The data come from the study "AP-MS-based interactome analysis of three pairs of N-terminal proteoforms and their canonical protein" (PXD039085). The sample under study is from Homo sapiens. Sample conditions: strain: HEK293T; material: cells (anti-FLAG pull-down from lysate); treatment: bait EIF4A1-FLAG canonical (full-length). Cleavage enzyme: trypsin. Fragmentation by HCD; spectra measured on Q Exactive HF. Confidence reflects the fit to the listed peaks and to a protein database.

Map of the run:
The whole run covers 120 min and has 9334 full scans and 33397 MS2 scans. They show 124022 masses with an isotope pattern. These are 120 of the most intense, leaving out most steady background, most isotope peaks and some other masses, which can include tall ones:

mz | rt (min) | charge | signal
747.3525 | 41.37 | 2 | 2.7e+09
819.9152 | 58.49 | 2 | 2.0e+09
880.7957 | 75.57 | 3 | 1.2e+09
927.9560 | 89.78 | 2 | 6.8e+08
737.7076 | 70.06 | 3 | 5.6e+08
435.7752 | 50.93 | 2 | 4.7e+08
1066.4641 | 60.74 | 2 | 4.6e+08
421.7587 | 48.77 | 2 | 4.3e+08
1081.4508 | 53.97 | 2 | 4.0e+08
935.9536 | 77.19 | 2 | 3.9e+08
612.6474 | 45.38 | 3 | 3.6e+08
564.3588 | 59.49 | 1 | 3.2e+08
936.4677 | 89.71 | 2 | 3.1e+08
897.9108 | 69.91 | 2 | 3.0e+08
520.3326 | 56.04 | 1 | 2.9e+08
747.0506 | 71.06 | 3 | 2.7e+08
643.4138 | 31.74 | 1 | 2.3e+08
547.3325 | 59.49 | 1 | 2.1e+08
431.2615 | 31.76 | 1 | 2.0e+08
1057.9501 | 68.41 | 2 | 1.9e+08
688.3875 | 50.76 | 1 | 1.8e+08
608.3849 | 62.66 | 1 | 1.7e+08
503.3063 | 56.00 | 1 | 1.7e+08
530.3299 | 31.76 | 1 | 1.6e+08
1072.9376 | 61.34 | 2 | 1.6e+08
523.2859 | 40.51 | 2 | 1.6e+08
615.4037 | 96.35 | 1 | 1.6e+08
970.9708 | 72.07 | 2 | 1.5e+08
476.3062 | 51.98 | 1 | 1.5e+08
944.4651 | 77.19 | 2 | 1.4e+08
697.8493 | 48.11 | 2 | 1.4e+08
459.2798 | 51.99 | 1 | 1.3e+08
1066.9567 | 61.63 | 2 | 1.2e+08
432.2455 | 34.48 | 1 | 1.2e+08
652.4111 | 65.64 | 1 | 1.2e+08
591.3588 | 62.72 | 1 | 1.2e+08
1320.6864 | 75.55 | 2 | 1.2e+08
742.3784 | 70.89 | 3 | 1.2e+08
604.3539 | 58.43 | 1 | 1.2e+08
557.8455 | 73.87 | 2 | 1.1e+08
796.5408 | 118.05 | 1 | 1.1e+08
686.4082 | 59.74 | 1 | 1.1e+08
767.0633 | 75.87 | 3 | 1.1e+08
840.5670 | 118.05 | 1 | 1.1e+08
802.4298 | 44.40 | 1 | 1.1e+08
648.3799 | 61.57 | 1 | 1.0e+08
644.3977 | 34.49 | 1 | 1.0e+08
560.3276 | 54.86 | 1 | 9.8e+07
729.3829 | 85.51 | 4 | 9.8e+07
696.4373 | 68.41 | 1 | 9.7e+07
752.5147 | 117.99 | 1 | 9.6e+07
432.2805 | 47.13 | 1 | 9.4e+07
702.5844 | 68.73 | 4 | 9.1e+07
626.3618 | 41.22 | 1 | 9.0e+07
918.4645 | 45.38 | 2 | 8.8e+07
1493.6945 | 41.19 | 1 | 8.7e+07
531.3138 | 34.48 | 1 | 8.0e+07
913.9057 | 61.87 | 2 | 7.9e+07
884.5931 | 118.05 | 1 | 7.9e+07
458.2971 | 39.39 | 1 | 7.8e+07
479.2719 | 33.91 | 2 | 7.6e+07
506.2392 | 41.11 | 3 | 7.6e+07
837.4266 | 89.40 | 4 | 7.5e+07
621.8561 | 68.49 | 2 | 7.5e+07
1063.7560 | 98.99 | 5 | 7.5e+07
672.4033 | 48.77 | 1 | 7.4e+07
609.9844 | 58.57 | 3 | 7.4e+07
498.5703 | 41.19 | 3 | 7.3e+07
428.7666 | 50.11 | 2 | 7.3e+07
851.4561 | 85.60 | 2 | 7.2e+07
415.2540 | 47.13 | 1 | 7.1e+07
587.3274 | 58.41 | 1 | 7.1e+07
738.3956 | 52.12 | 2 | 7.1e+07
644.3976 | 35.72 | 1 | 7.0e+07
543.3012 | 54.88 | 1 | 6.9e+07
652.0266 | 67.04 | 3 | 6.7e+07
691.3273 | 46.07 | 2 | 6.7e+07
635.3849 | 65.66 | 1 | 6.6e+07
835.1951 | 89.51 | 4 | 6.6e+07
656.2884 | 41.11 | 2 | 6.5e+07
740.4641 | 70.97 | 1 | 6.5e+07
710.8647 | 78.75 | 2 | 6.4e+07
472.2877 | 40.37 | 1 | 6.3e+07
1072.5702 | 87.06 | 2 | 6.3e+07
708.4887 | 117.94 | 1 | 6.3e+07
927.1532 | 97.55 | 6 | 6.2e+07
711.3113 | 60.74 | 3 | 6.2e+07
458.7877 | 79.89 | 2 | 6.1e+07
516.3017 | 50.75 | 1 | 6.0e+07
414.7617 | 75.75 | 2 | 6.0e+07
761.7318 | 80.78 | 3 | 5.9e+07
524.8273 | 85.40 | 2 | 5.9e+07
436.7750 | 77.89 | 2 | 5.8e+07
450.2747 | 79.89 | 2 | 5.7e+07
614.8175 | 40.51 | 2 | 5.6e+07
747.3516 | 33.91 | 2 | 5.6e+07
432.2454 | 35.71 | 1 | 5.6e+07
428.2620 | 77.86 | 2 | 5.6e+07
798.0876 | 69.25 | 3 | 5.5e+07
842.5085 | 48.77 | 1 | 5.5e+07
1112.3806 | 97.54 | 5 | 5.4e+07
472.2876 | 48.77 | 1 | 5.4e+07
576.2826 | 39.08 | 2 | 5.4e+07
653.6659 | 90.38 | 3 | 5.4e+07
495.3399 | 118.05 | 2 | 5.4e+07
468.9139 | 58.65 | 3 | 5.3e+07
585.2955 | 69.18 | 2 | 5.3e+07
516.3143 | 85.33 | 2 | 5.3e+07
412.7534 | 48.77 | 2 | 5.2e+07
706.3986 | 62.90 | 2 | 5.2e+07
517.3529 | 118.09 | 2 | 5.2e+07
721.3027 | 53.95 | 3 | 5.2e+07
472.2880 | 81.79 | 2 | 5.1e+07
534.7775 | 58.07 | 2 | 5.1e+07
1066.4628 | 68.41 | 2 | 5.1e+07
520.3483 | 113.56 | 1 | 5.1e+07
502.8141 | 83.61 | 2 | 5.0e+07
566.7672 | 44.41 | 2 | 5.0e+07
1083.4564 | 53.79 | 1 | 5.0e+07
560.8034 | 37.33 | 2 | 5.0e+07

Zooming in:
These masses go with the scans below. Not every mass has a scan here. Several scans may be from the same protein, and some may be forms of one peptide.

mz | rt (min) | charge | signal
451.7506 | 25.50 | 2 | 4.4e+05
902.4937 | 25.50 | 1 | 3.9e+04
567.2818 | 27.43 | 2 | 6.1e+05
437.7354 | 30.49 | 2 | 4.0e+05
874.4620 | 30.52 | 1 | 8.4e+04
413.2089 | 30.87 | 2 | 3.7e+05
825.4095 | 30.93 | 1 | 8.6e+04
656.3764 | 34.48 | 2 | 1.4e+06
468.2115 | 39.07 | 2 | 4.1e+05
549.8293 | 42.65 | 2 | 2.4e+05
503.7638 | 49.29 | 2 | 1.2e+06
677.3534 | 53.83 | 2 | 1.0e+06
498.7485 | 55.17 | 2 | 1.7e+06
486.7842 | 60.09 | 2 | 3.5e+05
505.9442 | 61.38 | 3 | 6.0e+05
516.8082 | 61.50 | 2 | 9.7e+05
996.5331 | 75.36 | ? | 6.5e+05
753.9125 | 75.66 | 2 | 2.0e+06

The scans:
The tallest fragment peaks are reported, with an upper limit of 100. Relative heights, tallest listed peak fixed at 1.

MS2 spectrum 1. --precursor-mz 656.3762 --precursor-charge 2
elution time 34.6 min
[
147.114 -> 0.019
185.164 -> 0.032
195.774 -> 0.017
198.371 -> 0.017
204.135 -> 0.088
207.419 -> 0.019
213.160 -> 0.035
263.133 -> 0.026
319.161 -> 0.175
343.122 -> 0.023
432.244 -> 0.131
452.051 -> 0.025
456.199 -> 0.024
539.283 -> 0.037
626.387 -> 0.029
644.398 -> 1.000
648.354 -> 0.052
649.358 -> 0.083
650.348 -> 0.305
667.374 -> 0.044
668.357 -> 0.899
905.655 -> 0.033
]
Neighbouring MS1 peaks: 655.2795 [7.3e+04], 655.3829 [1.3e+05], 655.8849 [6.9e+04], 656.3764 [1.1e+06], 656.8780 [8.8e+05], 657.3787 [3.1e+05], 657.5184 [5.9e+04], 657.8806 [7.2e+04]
Hits:
  DLPTVQLLIDGK	medium, 65%
Annotated peaks:
147.11 → y1
204.14 → y2
319.16 → y3
432.24 → y4

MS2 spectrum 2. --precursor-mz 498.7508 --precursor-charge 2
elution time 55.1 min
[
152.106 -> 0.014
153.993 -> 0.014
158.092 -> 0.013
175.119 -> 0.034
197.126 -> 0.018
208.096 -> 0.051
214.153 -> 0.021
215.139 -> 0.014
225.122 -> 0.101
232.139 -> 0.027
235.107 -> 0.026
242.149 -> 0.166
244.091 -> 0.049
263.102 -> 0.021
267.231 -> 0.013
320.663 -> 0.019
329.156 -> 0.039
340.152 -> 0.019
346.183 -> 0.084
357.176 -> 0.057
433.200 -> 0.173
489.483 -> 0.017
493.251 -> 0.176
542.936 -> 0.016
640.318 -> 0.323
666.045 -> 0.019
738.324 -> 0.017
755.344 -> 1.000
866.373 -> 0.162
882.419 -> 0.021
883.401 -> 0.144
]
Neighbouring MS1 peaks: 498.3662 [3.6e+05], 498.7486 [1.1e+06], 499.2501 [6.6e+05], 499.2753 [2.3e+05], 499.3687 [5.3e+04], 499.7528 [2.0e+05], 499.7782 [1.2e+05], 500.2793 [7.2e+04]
Hits:
  LQDRDGHR	fairly high, 95%
Protein: Isoform 2 of Peroxisomal 2,4-dienoyl-CoA reductase [(3E)-enoyl-CoA-producing] (DECR2, Q9NUI1-2)
Annotated peaks:
158.09 → y1-NH3
175.12 → y1
214.15 → a2
225.12 → b2-NH3
242.15 → b2
244.09 → internal-QD
320.66 → y5²⁺
340.15 → b3-NH3
357.18 → b3
433.20 → y7-H2O²⁺
640.32 → y5
738.32 → y6-NH3
755.34 → y6
866.37 → y7-NH3
883.40 → y7

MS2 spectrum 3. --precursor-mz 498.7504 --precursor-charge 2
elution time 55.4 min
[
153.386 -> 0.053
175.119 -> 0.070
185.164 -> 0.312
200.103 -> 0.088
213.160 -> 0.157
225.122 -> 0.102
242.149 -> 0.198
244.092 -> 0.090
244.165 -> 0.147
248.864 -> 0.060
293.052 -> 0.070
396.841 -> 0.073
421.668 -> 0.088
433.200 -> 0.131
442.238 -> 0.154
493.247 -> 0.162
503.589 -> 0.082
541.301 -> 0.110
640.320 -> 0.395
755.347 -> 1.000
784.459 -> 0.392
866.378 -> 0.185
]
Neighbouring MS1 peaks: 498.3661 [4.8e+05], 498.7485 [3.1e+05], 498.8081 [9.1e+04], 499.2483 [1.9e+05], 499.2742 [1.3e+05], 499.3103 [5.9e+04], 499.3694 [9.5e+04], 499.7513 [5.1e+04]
Same precursor as scan 2 and at about the same time. Recurring here: scan 2's b2, y1, y5 and y6.
Hits:
  LQDRDGHR	medium, 80%
Protein: Isoform 2 of Peroxisomal 2,4-dienoyl-CoA reductase [(3E)-enoyl-CoA-producing] (DECR2, Q9NUI1-2), if the peptide is right
Annotated peaks:
175.12 → y1
225.12 → b2-NH3
242.15 → b2
244.09 → internal-QD
433.20 → y7-H2O²⁺
640.32 → y5
755.35 → y6
866.38 → y7-NH3

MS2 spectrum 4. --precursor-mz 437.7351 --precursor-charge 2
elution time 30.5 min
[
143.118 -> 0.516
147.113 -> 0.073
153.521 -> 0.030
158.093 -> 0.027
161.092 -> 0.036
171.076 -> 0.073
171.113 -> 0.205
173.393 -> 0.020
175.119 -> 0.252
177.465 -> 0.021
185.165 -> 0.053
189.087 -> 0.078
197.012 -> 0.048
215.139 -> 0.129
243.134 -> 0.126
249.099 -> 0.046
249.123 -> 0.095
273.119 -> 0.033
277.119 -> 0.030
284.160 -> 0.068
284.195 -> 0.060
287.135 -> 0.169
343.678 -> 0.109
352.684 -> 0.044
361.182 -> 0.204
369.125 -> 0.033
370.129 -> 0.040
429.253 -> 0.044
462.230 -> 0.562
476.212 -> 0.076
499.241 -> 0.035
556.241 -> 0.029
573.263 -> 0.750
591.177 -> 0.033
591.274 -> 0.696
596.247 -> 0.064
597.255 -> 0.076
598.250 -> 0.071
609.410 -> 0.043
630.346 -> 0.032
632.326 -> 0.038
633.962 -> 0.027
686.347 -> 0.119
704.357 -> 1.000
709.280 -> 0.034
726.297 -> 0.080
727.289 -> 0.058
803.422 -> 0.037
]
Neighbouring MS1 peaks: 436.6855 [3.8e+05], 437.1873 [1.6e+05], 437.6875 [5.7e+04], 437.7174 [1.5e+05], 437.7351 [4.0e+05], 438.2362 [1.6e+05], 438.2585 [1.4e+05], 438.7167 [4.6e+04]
Hits:
  AVIETADR	high, 99%
Protein: Peptidyl-prolyl cis-trans isomerase D (PPID, Q08752)
Annotated peaks:
143.12 → a2
158.09 → y1-NH3
171.11 → b2
175.12 → y1
215.14 → internal-IE-CO
243.13 → internal-IE
273.12 → y2-NH3
284.20 → b3
287.14 → y5-H2O²⁺
343.68 → y6-H2O²⁺
352.68 → y6²⁺
361.18 → y3
462.23 → y4
573.26 → y5-H2O
591.27 → y5
686.35 → y6-H2O
704.36 → y6
803.42 → y7

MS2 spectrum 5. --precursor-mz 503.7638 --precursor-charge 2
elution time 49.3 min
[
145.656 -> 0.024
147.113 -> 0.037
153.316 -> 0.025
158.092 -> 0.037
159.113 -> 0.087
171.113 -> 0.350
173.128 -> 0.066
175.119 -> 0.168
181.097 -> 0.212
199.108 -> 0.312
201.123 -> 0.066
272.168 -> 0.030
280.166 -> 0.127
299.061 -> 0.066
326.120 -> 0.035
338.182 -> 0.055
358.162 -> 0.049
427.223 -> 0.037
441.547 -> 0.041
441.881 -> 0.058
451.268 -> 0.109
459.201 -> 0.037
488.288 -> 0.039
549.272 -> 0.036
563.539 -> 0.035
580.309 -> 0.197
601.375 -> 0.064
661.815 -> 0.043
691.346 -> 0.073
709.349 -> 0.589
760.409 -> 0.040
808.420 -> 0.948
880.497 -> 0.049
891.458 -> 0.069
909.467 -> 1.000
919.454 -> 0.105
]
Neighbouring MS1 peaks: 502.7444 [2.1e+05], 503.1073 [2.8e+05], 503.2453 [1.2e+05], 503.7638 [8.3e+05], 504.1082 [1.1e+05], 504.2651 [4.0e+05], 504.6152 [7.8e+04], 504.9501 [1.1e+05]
Hits:
  PTVEELYR	high, 99%
Protein: Apoptosis inhibitor 5 (API5, Q9BZZ5)
Annotated peaks:
158.09 → y1-NH3
171.11 → a2
173.13 → internal-TV-CO
175.12 → y1
181.10 → b2-H2O
199.11 → b2
201.12 → internal-TV
280.17 → b3-H2O
338.18 → y2
358.16 → internal-VEE
451.27 → y3
580.31 → y4
691.35 → y5-H2O
709.35 → y5
808.42 → y6
891.46 → y7-H2O
909.47 → y7

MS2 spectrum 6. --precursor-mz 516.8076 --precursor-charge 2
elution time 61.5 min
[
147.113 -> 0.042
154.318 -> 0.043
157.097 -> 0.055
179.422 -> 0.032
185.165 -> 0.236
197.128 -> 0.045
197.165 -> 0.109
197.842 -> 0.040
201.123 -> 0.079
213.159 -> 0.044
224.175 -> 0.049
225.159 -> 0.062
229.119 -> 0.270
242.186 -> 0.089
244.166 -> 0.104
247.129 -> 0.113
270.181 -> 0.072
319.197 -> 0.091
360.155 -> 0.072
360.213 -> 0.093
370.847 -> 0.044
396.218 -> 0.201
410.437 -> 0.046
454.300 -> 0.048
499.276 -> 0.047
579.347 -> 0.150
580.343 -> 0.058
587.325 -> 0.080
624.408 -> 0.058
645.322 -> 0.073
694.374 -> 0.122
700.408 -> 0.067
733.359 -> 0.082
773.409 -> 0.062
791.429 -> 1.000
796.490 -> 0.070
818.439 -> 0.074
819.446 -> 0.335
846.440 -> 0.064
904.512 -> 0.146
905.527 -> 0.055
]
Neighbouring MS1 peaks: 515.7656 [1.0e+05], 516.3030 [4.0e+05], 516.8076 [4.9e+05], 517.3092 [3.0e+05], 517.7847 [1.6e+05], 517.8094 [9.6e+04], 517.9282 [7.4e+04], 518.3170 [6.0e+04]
Hits:
  KLPDFLTAK	high, 99%
Protein: Apoptosis inhibitor 5 (API5, Q9BZZ5)
Annotated peaks:
147.11 → y1
201.12 → y2-NH3
224.18 → b2-H2O
225.16 → b2-NH3
242.19 → b2
319.20 → y3
360.16 → internal-PDF
396.22 → y7²⁺
579.35 → y5
645.32 → internal-PDFLTA
694.37 → y6
791.43 → y7
904.51 → y8

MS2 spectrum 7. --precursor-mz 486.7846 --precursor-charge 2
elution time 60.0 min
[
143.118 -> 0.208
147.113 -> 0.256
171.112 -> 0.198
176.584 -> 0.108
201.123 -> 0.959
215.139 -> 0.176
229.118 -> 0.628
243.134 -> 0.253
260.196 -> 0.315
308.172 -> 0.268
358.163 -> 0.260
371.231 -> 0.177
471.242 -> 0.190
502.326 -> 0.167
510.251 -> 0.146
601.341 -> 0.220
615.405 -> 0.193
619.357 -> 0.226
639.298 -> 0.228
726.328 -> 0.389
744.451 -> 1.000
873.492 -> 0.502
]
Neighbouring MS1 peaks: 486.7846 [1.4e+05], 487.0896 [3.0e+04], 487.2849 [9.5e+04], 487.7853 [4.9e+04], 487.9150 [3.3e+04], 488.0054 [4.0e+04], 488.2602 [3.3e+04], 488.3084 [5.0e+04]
Hits:
  VEELIEIK	high, 99%
Protein: Glomulin (GLMN, Q92990)
Annotated peaks:
147.11 → y1
201.12 → a2
215.14 → internal-EL-CO
229.12 → b2
243.13 → internal-EL
260.20 → y2
358.16 → b3
371.23 → y3-H2O
471.24 → b4
502.33 → y4
615.41 → y5
744.45 → y6
873.49 → y7

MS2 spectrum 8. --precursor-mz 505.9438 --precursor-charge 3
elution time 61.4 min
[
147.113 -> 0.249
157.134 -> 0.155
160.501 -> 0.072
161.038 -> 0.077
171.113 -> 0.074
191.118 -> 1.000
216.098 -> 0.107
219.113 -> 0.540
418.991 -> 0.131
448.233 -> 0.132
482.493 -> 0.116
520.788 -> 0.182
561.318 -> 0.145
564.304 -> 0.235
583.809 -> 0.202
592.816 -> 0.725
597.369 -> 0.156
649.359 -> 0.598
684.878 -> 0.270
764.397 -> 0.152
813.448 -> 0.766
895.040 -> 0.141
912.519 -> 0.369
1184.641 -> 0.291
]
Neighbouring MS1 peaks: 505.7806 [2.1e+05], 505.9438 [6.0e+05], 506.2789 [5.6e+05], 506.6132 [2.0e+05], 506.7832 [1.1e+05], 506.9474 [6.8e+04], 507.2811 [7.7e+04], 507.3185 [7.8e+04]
Hits:
  FAIGSQVSEHSIIK	high, 99%
Protein: DNA replication licensing factor MCM5 (MCM5, P33992)
Annotated peaks:
147.11 → y1
171.11 → internal-IG
191.12 → a2
216.10 → internal-SQ
219.11 → b2
520.79 → y9²⁺
564.30 → y10²⁺
583.81 → y11-H2O²⁺
592.82 → y11²⁺
597.37 → y5
649.36 → y12²⁺
684.88 → y13²⁺
813.45 → y7
912.52 → y8

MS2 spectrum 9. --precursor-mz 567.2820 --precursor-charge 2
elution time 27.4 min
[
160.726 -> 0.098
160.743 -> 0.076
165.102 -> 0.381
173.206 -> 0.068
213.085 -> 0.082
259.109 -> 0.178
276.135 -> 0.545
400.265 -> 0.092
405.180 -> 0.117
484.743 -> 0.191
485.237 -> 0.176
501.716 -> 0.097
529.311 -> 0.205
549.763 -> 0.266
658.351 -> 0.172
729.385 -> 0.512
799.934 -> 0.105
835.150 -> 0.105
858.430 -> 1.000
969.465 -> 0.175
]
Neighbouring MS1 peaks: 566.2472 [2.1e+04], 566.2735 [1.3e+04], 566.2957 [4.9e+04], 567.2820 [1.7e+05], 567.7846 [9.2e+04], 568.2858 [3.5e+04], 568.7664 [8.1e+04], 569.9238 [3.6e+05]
Hits:
  FQEAEERPK	high, 99%
Protein: Heat shock protein 105 kDa (HSPH1, Q92598)
Annotated peaks:
259.11 → b2-NH3
276.14 → b2
400.27 → y3
405.18 → b3
484.74 → y8-H2O²⁺
485.24 → y8-NH3²⁺
529.31 → y4
658.35 → y5
729.39 → y6
858.43 → y7
969.47 → y8-NH3

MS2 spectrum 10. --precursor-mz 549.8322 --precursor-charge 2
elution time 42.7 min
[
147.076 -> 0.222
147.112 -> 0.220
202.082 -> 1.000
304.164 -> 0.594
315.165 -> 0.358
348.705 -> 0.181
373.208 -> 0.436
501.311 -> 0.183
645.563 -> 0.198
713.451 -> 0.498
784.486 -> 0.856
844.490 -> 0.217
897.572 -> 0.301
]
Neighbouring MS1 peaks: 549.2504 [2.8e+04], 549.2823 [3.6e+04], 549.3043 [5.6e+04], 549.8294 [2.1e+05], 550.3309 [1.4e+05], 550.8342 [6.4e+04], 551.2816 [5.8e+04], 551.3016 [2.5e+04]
Hits:
  SNLALVKPEK	fairly high, 90%
Protein: Programmed cell death protein 5 (PDCD5, O14737)
Annotated peaks:
147.11 → y1
202.08 → b2
315.17 → b3
373.21 → y3
501.31 → y4
713.45 → y6
784.49 → y7
897.57 → y8

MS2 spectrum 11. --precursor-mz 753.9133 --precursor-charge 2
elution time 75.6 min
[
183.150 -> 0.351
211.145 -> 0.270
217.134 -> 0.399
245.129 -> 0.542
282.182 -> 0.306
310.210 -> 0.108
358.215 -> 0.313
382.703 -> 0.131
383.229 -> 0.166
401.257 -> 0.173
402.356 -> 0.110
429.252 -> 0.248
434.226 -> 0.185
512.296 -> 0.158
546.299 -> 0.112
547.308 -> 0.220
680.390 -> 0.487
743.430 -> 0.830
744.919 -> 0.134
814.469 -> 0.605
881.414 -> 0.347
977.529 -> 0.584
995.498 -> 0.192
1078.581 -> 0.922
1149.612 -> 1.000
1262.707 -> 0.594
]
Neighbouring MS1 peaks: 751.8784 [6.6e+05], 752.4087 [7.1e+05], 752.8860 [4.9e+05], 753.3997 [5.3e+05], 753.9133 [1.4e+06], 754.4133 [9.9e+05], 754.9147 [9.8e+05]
Hits:
  FPLATYAPVISAEK	high, 99%
Protein: Tubulin alpha-1B chain (TUBA1B, P68363) (or a close relative)
Annotated peaks:
183.15 → internal-PL-CO
211.15 → internal-PL
217.13 → a2
245.13 → b2
282.18 → internal-PLA
358.22 → b3
383.23 → internal-PLAT
401.26 → a4
429.25 → b4
434.23 → y4
512.30 → b5-H2O
547.31 → y5
680.39 → y13²⁺
743.43 → y7
744.92 → precursor-H2O²⁺
814.47 → y8
977.53 → y9
1078.58 → y10
1149.61 → y11
1262.71 → y12

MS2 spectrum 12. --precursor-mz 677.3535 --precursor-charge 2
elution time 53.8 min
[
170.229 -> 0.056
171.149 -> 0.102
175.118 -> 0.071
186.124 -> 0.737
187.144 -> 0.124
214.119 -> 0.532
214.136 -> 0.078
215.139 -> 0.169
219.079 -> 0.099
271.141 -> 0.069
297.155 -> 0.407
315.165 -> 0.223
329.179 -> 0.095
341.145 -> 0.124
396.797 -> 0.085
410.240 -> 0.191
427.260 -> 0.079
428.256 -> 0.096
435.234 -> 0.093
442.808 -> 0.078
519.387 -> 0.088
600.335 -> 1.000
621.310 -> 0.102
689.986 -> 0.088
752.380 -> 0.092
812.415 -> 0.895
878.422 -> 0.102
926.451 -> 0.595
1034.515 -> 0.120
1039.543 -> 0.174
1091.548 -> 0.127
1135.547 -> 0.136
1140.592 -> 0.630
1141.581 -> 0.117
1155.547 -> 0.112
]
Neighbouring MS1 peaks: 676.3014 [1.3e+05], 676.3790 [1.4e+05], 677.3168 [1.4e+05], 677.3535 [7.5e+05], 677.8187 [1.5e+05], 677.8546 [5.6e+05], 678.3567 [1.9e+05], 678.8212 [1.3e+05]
Hits:
  NVTLNPDPNEIK	fairly high, 90%
Protein: Isopentenyl-diphosphate Delta-isomerase 1 (IDI1, Q13907)
Annotated peaks:
186.12 → a2
187.14 → internal-TL-CO
214.12 → b2
215.14 → internal-TL
297.16 → b3-H2O
315.17 → b3
329.18 → internal-TLN
341.15 → internal-PNE
410.24 → b4-H2O
600.34 → y5
812.42 → y7
926.45 → y8
1039.54 → y9
1140.59 → y10

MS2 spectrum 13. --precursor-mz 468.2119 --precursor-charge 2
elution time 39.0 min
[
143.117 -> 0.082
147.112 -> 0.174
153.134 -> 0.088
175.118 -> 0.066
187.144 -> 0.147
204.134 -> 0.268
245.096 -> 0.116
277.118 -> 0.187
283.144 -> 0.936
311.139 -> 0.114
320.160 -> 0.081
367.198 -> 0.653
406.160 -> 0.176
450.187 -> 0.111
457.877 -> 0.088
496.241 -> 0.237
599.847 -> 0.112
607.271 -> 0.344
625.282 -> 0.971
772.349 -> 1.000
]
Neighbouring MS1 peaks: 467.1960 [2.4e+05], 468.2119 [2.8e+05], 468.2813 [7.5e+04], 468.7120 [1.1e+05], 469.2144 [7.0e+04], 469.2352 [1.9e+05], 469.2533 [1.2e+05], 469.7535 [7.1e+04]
Hits:
  YFEEYGK	high, 99%
Protein: Heterogeneous nuclear ribonucleoproteins A2/B1 (HNRNPA2B1, P22626)
Annotated peaks:
147.11 → y1
204.13 → y2
277.12 → internal-FE
283.14 → a2
311.14 → b2
367.20 → y3
406.16 → internal-FEE
496.24 → y4
607.27 → y5-H2O
625.28 → y5
772.35 → y6

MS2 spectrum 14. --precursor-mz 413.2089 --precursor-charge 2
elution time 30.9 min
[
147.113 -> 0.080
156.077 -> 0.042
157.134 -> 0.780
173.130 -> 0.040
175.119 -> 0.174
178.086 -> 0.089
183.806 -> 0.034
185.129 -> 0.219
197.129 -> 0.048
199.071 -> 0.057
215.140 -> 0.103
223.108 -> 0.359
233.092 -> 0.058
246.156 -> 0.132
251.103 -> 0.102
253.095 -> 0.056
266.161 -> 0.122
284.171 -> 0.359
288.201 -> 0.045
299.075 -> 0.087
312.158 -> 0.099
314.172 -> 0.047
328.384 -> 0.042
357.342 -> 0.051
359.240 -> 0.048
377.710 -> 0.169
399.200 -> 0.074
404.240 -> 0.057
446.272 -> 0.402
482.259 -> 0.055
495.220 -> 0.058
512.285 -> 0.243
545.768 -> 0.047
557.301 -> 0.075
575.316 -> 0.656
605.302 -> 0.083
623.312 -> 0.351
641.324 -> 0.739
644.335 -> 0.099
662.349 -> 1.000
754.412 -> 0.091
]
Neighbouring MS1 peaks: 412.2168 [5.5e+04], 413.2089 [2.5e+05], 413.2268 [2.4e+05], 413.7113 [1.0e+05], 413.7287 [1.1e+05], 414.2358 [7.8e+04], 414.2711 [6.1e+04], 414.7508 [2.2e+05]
Hits:
  YSESLAR	high, 99%
Protein: Rab GDP dissociation inhibitor beta (GDI2, P50395) (or a close relative)
Annotated peaks:
157.13 → internal-LA-CO
175.12 → y1
185.13 → internal-LA
223.11 → a2
233.09 → b2-H2O
246.16 → y2
251.10 → b2
359.24 → y3
446.27 → y4
557.30 → y5-H2O
575.32 → y5
644.34 → y6-H2O
662.35 → y6

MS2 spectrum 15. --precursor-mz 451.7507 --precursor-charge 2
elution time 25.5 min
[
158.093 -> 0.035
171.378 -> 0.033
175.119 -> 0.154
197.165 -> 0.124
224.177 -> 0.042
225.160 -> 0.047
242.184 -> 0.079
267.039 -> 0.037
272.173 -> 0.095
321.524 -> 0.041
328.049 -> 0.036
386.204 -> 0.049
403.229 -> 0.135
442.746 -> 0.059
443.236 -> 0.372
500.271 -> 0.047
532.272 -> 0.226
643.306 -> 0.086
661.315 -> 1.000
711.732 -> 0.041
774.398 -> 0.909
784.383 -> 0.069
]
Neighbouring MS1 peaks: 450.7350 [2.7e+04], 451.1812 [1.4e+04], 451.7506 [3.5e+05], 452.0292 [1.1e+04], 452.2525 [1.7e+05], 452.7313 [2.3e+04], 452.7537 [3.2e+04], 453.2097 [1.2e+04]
Hits:
  KLEEVER	fairly high, 85%
Annotated peaks:
158.09 → y1-NH3
175.12 → y1
224.18 → b2-H2O
225.16 → b2-NH3
242.18 → b2
386.20 → y3-NH3
403.23 → y3
442.75 → precursor-H2O²⁺
443.24 → precursor-NH3²⁺
500.27 → b4
532.27 → y4
643.31 → y5-H2O
661.32 → y5
774.40 → y6

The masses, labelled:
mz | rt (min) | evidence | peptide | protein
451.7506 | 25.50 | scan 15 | KLEEVER | -
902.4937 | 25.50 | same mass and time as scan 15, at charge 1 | KLEEVER | -
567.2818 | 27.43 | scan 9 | FQEAEERPK | HSPH1
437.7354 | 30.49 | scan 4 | AVIETADR | PPID
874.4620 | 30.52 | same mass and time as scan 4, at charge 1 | AVIETADR | PPID
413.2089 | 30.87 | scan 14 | YSESLAR | GDI2 (or a close relative)
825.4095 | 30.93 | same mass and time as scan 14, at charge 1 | YSESLAR | GDI2 (or a close relative)
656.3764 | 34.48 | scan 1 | DLPTVQLLIDGK (uncertain) | -
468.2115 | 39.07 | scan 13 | YFEEYGK | HNRNPA2B1
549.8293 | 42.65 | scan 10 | SNLALVKPEK | PDCD5
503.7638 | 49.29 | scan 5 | PTVEELYR | API5
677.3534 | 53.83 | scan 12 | NVTLNPDPNEIK | IDI1
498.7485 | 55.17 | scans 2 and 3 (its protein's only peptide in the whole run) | LQDRDGHR | DECR2 (rests on one peptide)
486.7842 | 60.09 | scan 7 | VEELIEIK | GLMN
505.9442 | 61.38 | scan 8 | FAIGSQVSEHSIIK | MCM5
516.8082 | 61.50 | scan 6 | KLPDFLTAK | API5
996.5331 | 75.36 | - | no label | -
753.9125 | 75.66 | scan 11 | FPLATYAPVISAEK | TUBA1B (or a close relative)

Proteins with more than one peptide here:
- Scans 5 and 6: 2 peptides of Apoptosis inhibitor 5 (API5, Q9BZZ5). These scans cover residues 2-9 and 356-364 of its 524 residues.